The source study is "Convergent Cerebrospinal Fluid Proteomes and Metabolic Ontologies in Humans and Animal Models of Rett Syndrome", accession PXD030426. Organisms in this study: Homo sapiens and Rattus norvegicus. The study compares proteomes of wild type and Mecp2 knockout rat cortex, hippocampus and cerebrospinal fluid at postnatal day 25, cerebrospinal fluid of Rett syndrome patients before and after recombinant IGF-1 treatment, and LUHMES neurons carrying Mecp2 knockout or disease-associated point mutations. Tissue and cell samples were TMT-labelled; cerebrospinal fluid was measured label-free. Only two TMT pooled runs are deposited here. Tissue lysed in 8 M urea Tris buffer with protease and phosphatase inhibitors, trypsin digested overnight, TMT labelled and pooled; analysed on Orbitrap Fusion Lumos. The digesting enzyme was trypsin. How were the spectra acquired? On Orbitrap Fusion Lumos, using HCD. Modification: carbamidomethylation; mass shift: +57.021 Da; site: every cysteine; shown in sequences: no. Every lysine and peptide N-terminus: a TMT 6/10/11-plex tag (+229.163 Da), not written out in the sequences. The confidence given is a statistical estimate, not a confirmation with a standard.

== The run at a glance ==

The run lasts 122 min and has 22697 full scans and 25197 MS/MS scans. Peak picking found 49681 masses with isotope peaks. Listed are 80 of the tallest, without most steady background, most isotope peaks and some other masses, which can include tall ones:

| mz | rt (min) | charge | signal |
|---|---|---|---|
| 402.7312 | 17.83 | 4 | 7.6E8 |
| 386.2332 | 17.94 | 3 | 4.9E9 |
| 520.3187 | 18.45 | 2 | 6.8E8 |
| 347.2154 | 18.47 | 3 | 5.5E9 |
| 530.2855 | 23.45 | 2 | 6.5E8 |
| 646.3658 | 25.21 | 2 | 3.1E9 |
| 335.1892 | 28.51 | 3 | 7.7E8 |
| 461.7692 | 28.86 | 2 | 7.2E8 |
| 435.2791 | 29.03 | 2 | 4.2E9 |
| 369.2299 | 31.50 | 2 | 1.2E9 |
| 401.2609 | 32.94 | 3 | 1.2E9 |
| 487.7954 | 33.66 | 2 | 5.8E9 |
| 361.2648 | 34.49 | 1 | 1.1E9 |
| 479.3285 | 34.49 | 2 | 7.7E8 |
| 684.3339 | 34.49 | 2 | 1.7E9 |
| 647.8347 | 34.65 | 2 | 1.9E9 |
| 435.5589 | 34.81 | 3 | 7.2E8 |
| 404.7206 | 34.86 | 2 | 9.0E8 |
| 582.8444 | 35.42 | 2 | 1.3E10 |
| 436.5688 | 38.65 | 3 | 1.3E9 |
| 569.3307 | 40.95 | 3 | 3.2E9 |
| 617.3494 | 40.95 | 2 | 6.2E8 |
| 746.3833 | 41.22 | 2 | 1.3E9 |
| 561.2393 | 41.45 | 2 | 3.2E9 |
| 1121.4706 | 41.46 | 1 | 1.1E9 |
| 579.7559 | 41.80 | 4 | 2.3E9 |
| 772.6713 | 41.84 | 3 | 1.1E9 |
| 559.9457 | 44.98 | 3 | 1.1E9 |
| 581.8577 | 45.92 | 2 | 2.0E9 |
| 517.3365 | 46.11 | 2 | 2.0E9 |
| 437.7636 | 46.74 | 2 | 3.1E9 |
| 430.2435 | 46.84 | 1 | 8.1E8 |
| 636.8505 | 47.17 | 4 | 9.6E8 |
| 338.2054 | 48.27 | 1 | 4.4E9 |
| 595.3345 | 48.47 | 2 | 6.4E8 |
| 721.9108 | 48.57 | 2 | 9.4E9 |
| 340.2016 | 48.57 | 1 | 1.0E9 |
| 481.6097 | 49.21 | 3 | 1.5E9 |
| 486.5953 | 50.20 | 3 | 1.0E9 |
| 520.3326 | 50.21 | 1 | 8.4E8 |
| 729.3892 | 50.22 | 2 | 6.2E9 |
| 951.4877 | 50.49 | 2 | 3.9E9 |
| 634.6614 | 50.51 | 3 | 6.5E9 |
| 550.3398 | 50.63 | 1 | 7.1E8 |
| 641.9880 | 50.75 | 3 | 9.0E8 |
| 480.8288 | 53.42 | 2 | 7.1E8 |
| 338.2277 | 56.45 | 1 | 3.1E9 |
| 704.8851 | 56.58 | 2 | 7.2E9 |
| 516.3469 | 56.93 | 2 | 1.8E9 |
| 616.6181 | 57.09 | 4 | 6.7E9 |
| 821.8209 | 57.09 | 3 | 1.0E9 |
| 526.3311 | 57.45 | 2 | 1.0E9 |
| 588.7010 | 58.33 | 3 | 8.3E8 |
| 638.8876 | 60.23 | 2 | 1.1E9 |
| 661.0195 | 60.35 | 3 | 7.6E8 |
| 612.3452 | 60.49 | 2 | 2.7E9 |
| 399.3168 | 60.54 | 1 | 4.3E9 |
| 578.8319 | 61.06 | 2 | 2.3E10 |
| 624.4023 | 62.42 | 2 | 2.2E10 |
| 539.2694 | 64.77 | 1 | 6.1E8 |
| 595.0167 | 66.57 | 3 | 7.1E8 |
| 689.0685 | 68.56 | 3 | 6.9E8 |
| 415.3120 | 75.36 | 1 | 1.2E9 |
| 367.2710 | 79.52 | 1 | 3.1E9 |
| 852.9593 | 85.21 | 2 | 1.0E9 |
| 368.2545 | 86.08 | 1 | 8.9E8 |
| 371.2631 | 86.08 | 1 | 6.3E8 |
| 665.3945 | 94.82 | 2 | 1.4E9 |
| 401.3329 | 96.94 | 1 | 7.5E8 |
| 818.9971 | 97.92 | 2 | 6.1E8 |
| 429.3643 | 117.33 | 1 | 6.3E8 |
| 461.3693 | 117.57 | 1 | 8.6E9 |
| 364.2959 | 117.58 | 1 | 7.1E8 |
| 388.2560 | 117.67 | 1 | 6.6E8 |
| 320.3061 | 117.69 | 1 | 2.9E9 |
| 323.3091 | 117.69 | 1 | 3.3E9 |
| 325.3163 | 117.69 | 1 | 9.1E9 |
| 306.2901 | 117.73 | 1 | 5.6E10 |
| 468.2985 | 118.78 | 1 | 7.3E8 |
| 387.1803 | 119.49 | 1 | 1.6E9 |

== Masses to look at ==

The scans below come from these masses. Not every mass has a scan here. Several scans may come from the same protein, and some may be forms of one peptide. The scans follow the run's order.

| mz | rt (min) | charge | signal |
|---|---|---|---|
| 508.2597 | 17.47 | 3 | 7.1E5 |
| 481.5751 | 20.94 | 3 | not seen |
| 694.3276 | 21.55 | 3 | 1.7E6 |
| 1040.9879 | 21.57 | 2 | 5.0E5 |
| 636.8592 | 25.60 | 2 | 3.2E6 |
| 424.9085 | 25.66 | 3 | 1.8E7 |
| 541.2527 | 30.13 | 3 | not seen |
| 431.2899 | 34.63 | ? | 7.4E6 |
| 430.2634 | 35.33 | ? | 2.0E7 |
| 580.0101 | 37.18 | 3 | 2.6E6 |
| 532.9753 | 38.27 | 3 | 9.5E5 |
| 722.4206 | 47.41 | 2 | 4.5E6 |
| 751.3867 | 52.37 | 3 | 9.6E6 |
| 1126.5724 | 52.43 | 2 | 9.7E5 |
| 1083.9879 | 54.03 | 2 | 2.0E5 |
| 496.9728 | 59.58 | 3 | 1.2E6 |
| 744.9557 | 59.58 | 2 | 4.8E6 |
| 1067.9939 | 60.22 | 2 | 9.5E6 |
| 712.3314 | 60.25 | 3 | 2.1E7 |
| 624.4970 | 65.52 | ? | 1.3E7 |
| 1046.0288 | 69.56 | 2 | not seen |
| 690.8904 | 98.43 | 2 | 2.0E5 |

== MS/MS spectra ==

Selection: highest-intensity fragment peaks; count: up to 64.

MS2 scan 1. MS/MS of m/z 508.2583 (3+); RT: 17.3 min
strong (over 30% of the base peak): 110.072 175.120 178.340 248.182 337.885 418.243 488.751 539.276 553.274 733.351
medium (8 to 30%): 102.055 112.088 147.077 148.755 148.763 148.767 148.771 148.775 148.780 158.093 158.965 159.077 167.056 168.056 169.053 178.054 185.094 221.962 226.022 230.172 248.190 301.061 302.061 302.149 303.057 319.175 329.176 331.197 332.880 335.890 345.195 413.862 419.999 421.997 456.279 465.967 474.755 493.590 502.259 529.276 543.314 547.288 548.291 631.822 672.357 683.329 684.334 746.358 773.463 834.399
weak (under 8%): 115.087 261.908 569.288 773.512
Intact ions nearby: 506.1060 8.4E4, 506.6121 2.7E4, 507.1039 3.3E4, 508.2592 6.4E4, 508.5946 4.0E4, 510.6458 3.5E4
Candidate sequences:
* SRSETGEEVGSR - firm
Source protein: Zona pellucida sperm-binding protein 2 (ZP2, Q05996, Homo sapiens)
Fragment assignments:
175.120 → y1+
319.175 → y3+
418.243 → y4+
547.288 → y5+
733.351 → y7+
834.399 → y8+
345.195 → b4++
488.751 → b7++
553.274 → b8++
158.093 → y1-NH3+
302.149 → y3-NH3+
529.276 → y5-H2O+
456.279 → b2-NH3+
543.314 → b3-NH3+
672.357 → b4-NH3+
502.259 → precursor-H2O+++
102.055 → imm(E)
112.088 → imm(R-NH3)
230.172 → intact tag

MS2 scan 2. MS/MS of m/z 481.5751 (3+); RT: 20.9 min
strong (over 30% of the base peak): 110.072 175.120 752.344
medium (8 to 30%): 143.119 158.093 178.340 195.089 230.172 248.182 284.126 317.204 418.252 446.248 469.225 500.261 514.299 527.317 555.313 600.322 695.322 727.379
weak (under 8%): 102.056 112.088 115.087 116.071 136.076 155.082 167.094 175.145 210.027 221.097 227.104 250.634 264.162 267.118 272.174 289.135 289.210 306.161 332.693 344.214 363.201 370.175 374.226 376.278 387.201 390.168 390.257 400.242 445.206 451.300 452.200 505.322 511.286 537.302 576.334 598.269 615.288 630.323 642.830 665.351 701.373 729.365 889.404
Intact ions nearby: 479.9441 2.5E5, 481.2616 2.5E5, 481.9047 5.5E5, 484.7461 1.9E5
Candidate sequences:
* TDPGEVDHSTR - firm
Source protein: Seizure 6-like protein (SEZ6L, Q9BYH1, Homo sapiens)
Fragment assignments:
175.120 → y1+
363.201 → y3+
500.261 → y4+
250.634 → y4++
615.288 → y5+
446.248 → b2+
600.322 → b4+
729.365 → b5+
158.093 → y1-NH3+
418.252 → a2+
701.373 → a5+
284.126 → internal PGE
102.056 → imm(E)
110.072 → imm(H)
112.088 → imm(R-NH3)
230.172 → intact tag

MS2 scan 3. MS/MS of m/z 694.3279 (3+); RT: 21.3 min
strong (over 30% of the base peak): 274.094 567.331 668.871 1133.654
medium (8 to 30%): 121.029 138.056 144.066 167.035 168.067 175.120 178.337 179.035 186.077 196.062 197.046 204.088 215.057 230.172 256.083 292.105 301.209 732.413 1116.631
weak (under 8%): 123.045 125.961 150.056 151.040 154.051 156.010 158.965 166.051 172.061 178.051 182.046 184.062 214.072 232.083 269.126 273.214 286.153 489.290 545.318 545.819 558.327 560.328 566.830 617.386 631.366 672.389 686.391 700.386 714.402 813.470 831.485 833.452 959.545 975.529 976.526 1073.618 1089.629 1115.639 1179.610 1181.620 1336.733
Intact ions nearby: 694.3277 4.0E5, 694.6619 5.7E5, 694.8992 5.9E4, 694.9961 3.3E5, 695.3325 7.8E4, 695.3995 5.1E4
Candidate sequences:
* ATSAATVQR + O-linked sugar of composition HexNAc1Hex1NeuAc2 (+947.323 Da) (site open) - good
Source protein: Seizure 6-like protein (SEZ6L, Q9BYH1, Homo sapiens)
Fragment assignments:
175.120 → y1+
833.452 → y8+
301.209 → b1+
489.290 → b3+
560.328 → b4+
631.366 → b5+
732.413 → b6+
831.485 → b7+
959.545 → b8+
286.153 → y2-NH3+
714.402 → b6-H2O+
813.470 → b7-H2O+
273.214 → a1+
138.056 → HexNAc fragment
144.066 → HexNAc fragment
168.067 → HexNAc-2H2O
186.077 → HexNAc-H2O
204.088 → HexNAc
274.094 → NeuAc-H2O
292.105 → NeuAc
567.331 → Y0++
668.871 → Y1++
1133.654 → Y0+
1336.733 → Y1+
230.172 → intact tag

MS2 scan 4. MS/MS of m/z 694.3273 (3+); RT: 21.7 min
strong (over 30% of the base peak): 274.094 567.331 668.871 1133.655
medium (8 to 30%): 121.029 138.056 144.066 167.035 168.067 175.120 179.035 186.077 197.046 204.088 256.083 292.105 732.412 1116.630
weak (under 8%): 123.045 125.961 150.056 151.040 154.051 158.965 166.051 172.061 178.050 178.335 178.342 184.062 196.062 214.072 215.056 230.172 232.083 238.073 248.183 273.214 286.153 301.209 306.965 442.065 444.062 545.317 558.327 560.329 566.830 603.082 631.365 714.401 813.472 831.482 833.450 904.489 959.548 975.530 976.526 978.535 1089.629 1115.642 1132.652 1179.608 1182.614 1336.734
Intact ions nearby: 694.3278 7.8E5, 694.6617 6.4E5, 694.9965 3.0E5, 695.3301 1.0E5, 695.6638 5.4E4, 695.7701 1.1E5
Candidate sequences:
* ATSAATVQR plus O-linked sugar of composition HexNAc1Hex1NeuAc2 (+947.323 Da), site not determined - good
Source protein: Seizure 6-like protein (SEZ6L, Q9BYH1, Homo sapiens)
Fragment assignments:
175.120 → y1+
833.450 → y8+
301.209 → b1+
560.329 → b4+
631.365 → b5+
732.412 → b6+
831.482 → b7+
959.548 → b8+
286.153 → y2-NH3+
714.401 → b6-H2O+
813.472 → b7-H2O+
273.214 → a1+
138.056 → HexNAc fragment
144.066 → HexNAc fragment
168.067 → HexNAc-2H2O
186.077 → HexNAc-H2O
204.088 → HexNAc
274.094 → NeuAc-H2O
292.105 → NeuAc
567.331 → Y0++
668.871 → Y1++
1133.655 → Y0+
1336.734 → Y1+
230.172 → intact tag

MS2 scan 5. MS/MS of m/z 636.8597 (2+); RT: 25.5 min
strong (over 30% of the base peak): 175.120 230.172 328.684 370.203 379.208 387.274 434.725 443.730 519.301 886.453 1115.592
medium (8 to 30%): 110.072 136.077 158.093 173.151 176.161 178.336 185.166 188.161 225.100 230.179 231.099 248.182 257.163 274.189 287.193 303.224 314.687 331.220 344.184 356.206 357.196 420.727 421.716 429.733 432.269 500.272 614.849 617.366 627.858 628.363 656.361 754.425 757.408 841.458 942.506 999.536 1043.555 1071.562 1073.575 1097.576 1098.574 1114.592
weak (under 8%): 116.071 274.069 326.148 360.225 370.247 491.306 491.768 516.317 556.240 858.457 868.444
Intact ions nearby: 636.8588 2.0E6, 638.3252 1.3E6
Candidate sequences:
* TTSHTELVR - firm
Source protein: Seizure 6-like protein (SEZ6L, Q9BYH1, Homo sapiens)
Fragment assignments:
175.120 → y1+
274.189 → y2+
387.274 → y3+
516.317 → y4+
617.366 → y5+
754.425 → y6+
841.458 → y7+
942.506 → y8+
331.220 → b1+
432.269 → b2+
519.301 → b3+
656.361 → b4+
328.684 → b4++
757.408 → b5+
379.208 → b5++
886.453 → b6+
443.730 → b6++
999.536 → b7+
500.272 → b7++
158.093 → y1-NH3+
257.163 → y2-NH3+
370.247 → y3-NH3+
370.203 → b5-H2O++
868.444 → b6-H2O+
434.725 → b6-H2O++
303.224 → a1+
491.306 → a3+
628.363 → a4+
858.457 → a6+
627.858 → precursor-H2O++
225.100 → internal SH
231.099 → internal TE
326.148 → internal TSH
344.184 → internal TEL
110.072 → imm(H)
230.172 → intact tag

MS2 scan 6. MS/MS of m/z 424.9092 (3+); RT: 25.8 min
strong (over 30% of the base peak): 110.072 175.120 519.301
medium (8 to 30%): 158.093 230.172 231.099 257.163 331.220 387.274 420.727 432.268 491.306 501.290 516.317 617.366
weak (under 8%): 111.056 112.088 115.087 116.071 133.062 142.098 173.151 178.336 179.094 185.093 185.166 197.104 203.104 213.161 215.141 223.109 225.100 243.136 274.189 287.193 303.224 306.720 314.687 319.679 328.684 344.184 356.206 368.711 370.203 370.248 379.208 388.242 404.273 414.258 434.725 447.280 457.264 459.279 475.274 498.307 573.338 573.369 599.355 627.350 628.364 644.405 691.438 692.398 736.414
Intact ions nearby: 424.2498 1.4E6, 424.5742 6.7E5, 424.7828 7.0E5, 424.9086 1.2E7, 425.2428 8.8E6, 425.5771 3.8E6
The same neutral mass as scan 5, at another charge and at about the same time. Shared peaks include scan 5's b3+, b4++, b5++, y1+, y2+, y3+, y4+ and y5+.
Candidate sequences:
* TTSHTELVR - firm
Source protein: Seizure 6-like protein (SEZ6L, Q9BYH1, Homo sapiens)
Fragment assignments:
175.120 → y1+
274.189 → y2+
387.274 → y3+
516.317 → y4+
617.366 → y5+
331.220 → b1+
432.268 → b2+
519.301 → b3+
328.684 → b4++
379.208 → b5++
158.093 → y1-NH3+
257.163 → y2-NH3+
370.248 → y3-NH3+
498.307 → y4-H2O+
599.355 → y5-H2O+
736.414 → y6-H2O+
368.711 → y6-H2O++
414.258 → b2-H2O+
501.290 → b3-H2O+
319.679 → b4-H2O++
370.203 → b5-H2O++
434.725 → b6-H2O++
303.224 → a1+
404.273 → a2+
491.306 → a3+
185.166 → internal LV-CO
197.104 → internal SH-CO
203.104 → internal TE-CO
213.161 → internal LV
215.141 → internal EL-CO
225.100 → internal SH
231.099 → internal TE
243.136 → internal EL
344.184 → internal TEL
110.072 → imm(H)
112.088 → imm(R-NH3)
230.172 → intact tag

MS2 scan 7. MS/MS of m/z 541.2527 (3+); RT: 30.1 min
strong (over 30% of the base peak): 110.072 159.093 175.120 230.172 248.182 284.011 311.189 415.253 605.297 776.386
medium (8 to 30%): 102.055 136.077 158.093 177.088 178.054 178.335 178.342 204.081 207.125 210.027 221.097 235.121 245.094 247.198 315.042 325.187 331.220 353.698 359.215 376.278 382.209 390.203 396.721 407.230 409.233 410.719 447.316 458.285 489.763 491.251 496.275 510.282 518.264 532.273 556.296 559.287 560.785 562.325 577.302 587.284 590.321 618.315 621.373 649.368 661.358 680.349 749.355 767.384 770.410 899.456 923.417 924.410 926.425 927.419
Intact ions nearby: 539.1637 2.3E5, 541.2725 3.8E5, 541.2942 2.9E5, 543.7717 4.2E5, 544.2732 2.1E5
Candidate sequences:
* CQSWSSM[Oxidation]TPHR - firm
Source protein: Plasminogen (PLG, P00747, Homo sapiens) (or a close relative)
Fragment assignments:
175.120 → y1+
409.233 → y3+
510.282 → y4+
390.203 → b1+
518.264 → b2+
605.297 → b3+
158.093 → y1-NH3+
680.349 → y6-CH4SO+
767.384 → y7-CH4SO+
587.284 → b3-H2O+
577.302 → a3+
110.072 → imm(H)
159.093 → imm(W)
230.172 → intact tag

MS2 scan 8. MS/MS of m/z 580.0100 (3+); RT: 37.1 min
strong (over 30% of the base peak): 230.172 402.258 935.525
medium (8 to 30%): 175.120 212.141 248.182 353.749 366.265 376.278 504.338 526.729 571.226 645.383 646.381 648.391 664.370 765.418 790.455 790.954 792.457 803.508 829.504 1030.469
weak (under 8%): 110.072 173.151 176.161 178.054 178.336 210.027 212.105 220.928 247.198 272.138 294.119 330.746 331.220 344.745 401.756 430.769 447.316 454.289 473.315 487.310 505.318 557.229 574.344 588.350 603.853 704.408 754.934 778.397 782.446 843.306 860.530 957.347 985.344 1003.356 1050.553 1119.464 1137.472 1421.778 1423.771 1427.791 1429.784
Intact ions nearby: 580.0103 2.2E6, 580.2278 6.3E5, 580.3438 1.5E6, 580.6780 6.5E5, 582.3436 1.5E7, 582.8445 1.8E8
Candidate sequences:
* TKN[Deamidated]GITCQK - firm
Source protein: Plasminogen (PLG, P00747, Homo sapiens)
Fragment assignments:
376.278 → y1+
504.338 → y2+
664.370 → y3+
765.418 → y4+
935.525 → y6+
1050.553 → y7+
704.408 → y8++
331.220 → b1+
344.745 → b2++
803.508 → b3+
402.258 → b3++
860.530 → b4+
430.769 → b4++
487.310 → b5++
230.172 → intact tag

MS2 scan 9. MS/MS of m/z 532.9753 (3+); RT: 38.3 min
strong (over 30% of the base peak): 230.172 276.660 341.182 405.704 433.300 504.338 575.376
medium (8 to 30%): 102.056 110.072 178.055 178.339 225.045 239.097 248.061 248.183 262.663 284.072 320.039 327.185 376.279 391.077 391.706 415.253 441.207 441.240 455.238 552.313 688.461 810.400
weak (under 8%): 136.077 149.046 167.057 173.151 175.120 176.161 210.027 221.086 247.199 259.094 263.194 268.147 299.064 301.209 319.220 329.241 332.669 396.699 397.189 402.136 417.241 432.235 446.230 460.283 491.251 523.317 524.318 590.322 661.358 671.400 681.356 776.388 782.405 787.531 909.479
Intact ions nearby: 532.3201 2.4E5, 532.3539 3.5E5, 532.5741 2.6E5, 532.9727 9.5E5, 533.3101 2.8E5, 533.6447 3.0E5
Candidate sequences:
* ANHEEVLAAGK - firm
Source protein: Purine nucleoside phosphorylase (PNP, P00491, Homo sapiens)
Fragment assignments:
376.279 → y1+
433.300 → y2+
504.338 → y3+
575.376 → y4+
688.461 → y5+
787.531 → y6+
523.317 → y8++
301.209 → b1+
415.253 → b2+
552.313 → b3+
276.660 → b3++
681.356 → b4+
341.182 → b4++
810.400 → b5+
405.704 → b5++
455.238 → b6++
268.147 → b3-NH3++
332.669 → b4-NH3++
396.699 → b5-H2O++
397.189 → b5-NH3++
446.230 → b6-H2O++
524.318 → a3+
782.405 → a5+
259.094 → internal EE
102.056 → imm(E)
110.072 → imm(H)
230.172 → intact tag

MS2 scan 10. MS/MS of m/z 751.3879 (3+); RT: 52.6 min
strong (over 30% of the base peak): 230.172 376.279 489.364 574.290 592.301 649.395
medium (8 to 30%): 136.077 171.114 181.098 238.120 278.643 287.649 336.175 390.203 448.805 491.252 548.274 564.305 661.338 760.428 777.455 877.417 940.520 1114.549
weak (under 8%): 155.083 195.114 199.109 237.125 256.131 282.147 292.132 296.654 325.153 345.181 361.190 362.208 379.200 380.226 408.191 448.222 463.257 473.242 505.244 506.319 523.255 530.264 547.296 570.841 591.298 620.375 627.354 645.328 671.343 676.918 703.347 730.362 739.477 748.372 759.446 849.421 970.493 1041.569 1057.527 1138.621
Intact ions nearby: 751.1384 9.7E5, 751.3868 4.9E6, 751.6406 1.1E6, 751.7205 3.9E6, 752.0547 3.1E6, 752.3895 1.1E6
Candidate sequences:
* CTTPPPSSGPTYQCLK - firm
Source protein: Plasminogen (PLG, P00747, Homo sapiens)
Fragment assignments:
376.279 → y1+
489.364 → y2+
649.395 → y3+
777.455 → y4+
940.520 → y5+
1041.569 → y6+
1138.621 → y7+
390.203 → b1+
491.252 → b2+
592.301 → b3+
970.493 → b7+
1057.527 → b8+
1114.549 → b9+
759.446 → y4-H2O+
760.428 → y4-NH3+
473.242 → b2-H2O+
574.290 → b3-H2O+
671.343 → b4-H2O+
362.208 → a1+
463.257 → a2+
564.305 → a3+
155.083 → internal GP
171.114 → internal TP-CO
181.098 → internal TP-H2O
195.114 → internal PP
199.109 → internal TP
238.120 → internal GPT-H2O
256.131 → internal GPT
282.147 → internal PPS
292.132 → internal YQ
379.200 → internal PPPS
523.255 → internal PPPSSG
136.077 → imm(Y)
230.172 → intact tag

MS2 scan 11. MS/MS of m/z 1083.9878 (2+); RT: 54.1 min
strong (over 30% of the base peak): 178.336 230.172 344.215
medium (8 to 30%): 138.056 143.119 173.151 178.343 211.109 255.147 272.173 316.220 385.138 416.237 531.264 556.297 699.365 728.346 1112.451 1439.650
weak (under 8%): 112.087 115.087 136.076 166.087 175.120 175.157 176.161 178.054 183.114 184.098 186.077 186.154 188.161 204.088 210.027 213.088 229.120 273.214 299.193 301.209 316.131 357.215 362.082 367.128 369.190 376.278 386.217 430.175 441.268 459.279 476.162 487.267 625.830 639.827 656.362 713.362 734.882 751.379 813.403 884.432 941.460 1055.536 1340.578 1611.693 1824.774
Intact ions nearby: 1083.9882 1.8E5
Candidate sequences:
* NPDGDVGGPW[Dioxidation]CYTTNPR - good
Source protein: Plasminogen (PLG, P00747, Homo sapiens)
Fragment assignments:
175.120 → y1+
272.173 → y2+
386.217 → y3+
487.267 → y4+
751.379 → y6+
1340.578 → y11+
1439.650 → y12+
1611.693 → y14+
344.215 → b1+
441.268 → b2+
556.297 → b3+
728.346 → b5+
884.432 → b7+
941.460 → b8+
255.147 → y2-NH3+
369.190 → y3-NH3+
1112.451 → y8-NH3+
316.220 → a1+
385.138 → internal PDGD
430.175 → internal GGPW[Dioxidation]
476.162 → internal PW[Dioxidation]C
112.087 → imm(R-NH3)
136.076 → imm(Y)
230.172 → intact tag

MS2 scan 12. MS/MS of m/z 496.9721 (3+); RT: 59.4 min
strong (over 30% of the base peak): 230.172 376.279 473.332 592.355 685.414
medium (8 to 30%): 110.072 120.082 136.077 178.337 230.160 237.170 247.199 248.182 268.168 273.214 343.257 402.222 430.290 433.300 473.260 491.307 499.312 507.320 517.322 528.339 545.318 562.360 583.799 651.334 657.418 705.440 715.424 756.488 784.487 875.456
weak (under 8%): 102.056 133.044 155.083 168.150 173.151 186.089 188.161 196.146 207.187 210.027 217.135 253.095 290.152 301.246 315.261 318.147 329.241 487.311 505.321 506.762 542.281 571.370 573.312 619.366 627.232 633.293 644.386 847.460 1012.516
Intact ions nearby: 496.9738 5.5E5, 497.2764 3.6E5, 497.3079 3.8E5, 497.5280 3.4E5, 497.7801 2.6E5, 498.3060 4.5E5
Candidate sequences:
* LSSPAVITDK - firm
Source protein: Plasminogen (PLG, P00747, Homo sapiens)
Fragment assignments:
376.279 → y1+
491.307 → y2+
592.355 → y3+
705.440 → y4+
343.257 → b1+
430.290 → b2+
517.322 → b3+
685.414 → b5+
784.487 → b6+
499.312 → b3-H2O+
315.261 → a1+
657.418 → a5+
756.488 → a6+
268.168 → internal PAV
230.172 → intact tag

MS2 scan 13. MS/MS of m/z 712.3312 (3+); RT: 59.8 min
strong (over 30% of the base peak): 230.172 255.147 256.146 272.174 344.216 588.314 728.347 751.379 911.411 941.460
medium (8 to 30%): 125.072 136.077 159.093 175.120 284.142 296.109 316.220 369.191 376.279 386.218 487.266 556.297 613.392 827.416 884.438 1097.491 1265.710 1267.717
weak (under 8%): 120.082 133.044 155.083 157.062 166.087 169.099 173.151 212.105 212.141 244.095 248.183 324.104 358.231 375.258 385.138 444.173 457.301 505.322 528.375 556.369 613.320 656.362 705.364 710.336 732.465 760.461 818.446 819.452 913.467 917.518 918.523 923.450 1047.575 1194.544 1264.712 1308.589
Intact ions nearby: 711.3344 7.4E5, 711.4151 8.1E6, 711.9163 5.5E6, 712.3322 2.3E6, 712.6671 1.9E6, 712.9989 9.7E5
Relative to scan 11, the neutral mass is about 31.99 Da lighter. Recurring here: that scan's b5+, b7+, b8+, y1+, y2+, y3+, y4+ and y6+. Shifted by that mass: scan 11's y11+ to 1308.589.
Candidate sequences:
* NPDGDVGGPWCYTTNPR - firm
Source protein: Plasminogen (PLG, P00747, Homo sapiens)
Fragment assignments:
175.120 → y1+
272.174 → y2+
386.218 → y3+
487.266 → y4+
588.314 → y5+
751.379 → y6+
911.411 → y7+
1097.491 → y8+
1194.544 → y9+
1308.589 → y11+
344.216 → b1+
556.297 → b3+
613.320 → b4+
728.347 → b5+
827.416 → b6+
884.438 → b7+
941.460 → b8+
255.147 → y2-NH3+
369.191 → y3-NH3+
710.336 → b5-H2O+
923.450 → b8-H2O+
316.220 → a1+
913.467 → a8+
155.083 → internal GP
212.105 → internal NP
256.146 → internal PW-CO
284.142 → internal PW
296.109 → internal CY-CO
324.104 → internal CY
385.138 → internal PDGD
444.173 → internal PWC
133.044 → imm(C(cam))
136.077 → imm(Y)
159.093 → imm(W)
230.172 → intact tag

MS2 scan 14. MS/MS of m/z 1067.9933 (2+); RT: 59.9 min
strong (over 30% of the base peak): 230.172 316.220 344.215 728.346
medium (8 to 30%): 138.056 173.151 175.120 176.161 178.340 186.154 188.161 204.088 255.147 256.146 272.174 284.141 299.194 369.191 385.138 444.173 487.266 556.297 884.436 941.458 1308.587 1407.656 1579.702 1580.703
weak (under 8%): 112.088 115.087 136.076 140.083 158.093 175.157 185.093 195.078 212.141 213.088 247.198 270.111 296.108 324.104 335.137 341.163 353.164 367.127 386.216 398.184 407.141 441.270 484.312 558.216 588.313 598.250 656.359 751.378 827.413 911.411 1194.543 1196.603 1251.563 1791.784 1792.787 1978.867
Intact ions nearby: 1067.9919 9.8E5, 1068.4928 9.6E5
The same neutral mass as scan 13, in a different charge state and at about the same time. Recurring here: scan 13's y2+, y3+, y4+, y5+, y6+, y7+, y9+ and y11+.
Candidate sequences:
* NPDGDVGGPWCYTTNPR - firm
Source protein: Plasminogen (PLG, P00747, Homo sapiens)
Fragment assignments:
175.120 → y1+
272.174 → y2+
386.216 → y3+
487.266 → y4+
588.313 → y5+
751.378 → y6+
911.411 → y7+
1194.543 → y9+
1251.563 → y10+
1308.587 → y11+
1407.656 → y12+
1579.702 → y14+
1791.784 → y16+
344.215 → b1+
441.270 → b2+
556.297 → b3+
728.346 → b5+
827.413 → b6+
884.436 → b7+
941.458 → b8+
158.093 → y1-NH3+
255.147 → y2-NH3+
369.191 → y3-NH3+
316.220 → a1+
185.093 → internal PD-CO
213.088 → internal PD
256.146 → internal PW-CO
270.111 → internal PDG
284.141 → internal PW
296.108 → internal CY-CO
324.104 → internal CY
341.163 → internal GPW
385.138 → internal PDGD
398.184 → internal GGPW
444.173 → internal PWC
112.088 → imm(R-NH3)
136.076 → imm(Y)
230.172 → intact tag
1580.703 → y14+ isotope
1792.787 → y16+ isotope

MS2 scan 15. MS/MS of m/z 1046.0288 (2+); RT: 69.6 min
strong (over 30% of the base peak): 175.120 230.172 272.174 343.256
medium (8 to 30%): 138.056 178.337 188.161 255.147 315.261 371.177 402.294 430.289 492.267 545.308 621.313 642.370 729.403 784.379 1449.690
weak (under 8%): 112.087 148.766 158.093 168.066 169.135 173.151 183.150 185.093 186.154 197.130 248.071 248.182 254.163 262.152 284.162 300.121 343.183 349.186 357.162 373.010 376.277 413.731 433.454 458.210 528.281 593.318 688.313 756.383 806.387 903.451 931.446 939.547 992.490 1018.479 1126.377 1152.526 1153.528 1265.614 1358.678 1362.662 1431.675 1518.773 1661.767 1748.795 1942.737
Candidate sequences:
* LSPDSPLCSVTCPVSSR - firm
Source protein: Zona pellucida sperm-binding protein 2 (ZP2, Q05996, Homo sapiens)
Fragment assignments:
175.120 → y1+
262.152 → y2+
349.186 → y3+
545.308 → y5+
806.387 → y7+
992.490 → y9+
1152.526 → y10+
1265.614 → y11+
1362.662 → y12+
1449.690 → y13+
1661.767 → y15+
1748.795 → y16+
343.256 → b1+
430.289 → b2+
642.370 → b4+
729.403 → b5+
939.547 → b7+
158.093 → y1-NH3+
528.281 → y5-NH3+
688.313 → y6-NH3+
1431.675 → y13-H2O+
315.261 → a1+
402.294 → a2+
284.162 → internal PVS
300.121 → internal SPD
357.162 → internal CPV
371.177 → internal PLC
458.210 → internal SPLC
112.087 → imm(R-NH3)
230.172 → intact tag
1153.528 → y10+ isotope

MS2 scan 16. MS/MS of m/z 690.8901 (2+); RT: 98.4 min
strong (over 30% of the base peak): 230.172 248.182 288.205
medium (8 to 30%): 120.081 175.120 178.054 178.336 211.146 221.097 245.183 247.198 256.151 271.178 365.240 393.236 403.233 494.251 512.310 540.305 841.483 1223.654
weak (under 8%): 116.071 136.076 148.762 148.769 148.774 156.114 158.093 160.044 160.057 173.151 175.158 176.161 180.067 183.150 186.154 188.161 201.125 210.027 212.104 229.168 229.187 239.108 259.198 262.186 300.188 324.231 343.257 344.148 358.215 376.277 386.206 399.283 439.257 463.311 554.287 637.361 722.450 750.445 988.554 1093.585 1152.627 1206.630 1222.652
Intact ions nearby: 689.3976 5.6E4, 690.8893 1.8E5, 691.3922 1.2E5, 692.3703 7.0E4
Candidate sequences:
* YFPIIDDLR - firm
Source protein: Keratin, type I cytoskeletal 27 (Krt27, Q6IFW8, Rattus norvegicus) (or a close relative)
Fragment assignments:
175.120 → y1+
288.205 → y2+
403.233 → y3+
841.483 → y7+
988.554 → y8+
393.236 → b1+
540.305 → b2+
637.361 → b3+
750.445 → b4+
1093.585 → b7+
158.093 → y1-NH3+
271.178 → y2-NH3+
386.206 → y3-NH3+
365.240 → a1+
512.310 → a2+
722.450 → a4+
183.150 → internal PI-CO
211.146 → internal PI
324.231 → internal PII
344.148 → internal IDD
358.215 → internal FPI
439.257 → internal PIID
554.287 → internal PIIDD
120.081 → imm(F)
136.076 → imm(Y)
230.172 → intact tag

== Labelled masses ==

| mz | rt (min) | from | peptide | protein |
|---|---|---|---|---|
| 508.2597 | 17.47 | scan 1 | SRSETGEEVGSR | ZP2 |
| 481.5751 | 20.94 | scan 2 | TDPGEVDHSTR | SEZ6L |
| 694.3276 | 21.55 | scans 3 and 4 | ATSAATVQR with O-linked sugar of composition HexNAc1Hex1NeuAc2 (+947.323 Da) (unlocalised) | SEZ6L |
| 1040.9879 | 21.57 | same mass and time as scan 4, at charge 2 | ATSAATVQR and O-linked sugar of composition HexNAc1Hex1NeuAc2 (+947.323 Da), position not fixed by the fragments | SEZ6L |
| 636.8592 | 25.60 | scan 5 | TTSHTELVR | SEZ6L |
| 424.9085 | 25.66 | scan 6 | TTSHTELVR | SEZ6L |
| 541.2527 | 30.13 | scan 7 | CQSWSSM[Oxidation]TPHR | PLG (or a close relative) |
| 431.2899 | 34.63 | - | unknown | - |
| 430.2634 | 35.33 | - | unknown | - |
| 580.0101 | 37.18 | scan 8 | TKN[Deamidated]GITCQK | PLG |
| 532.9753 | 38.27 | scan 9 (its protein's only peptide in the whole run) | ANHEEVLAAGK | PNP (rests on one peptide) |
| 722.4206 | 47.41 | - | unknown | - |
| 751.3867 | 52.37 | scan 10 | CTTPPPSSGPTYQCLK | PLG |
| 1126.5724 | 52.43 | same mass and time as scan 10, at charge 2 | CTTPPPSSGPTYQCLK | PLG |
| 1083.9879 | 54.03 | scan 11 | NPDGDVGGPW[Dioxidation]CYTTNPR | PLG |
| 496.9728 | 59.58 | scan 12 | LSSPAVITDK | PLG |
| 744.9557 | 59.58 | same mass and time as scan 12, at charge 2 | LSSPAVITDK | PLG |
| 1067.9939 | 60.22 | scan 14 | NPDGDVGGPWCYTTNPR | PLG |
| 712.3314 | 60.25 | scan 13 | NPDGDVGGPWCYTTNPR | PLG |
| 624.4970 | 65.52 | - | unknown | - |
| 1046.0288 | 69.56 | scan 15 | LSPDSPLCSVTCPVSSR | ZP2 |
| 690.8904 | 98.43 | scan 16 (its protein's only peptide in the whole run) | YFPIIDDLR | Krt27 (or a close relative) (rests on one peptide) |

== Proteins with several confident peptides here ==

- Scans 1 and 15: 2 peptides of Zona pellucida sperm-binding protein 2 (ZP2, Q05996, Homo sapiens). These scans cover residues 623-639 and 687-698 of its 745 residues.
- Scans 2, 3, 4, 5 and 6: 3 peptides of Seizure 6-like protein (SEZ6L, Q9BYH1, Homo sapiens). These scans cover residues 136-144, 757-765 and 807-817 of its 1024 residues.
- Scans 7, 8, 10, 11, 12, 13 and 14: 5 peptides of Plasminogen (PLG, P00747, Homo sapiens). These scans cover residues 118-126, 262-277, 398-408, 533-549 and 671-680 of its 810 residues. 1 of the peptides could also come from a close relative.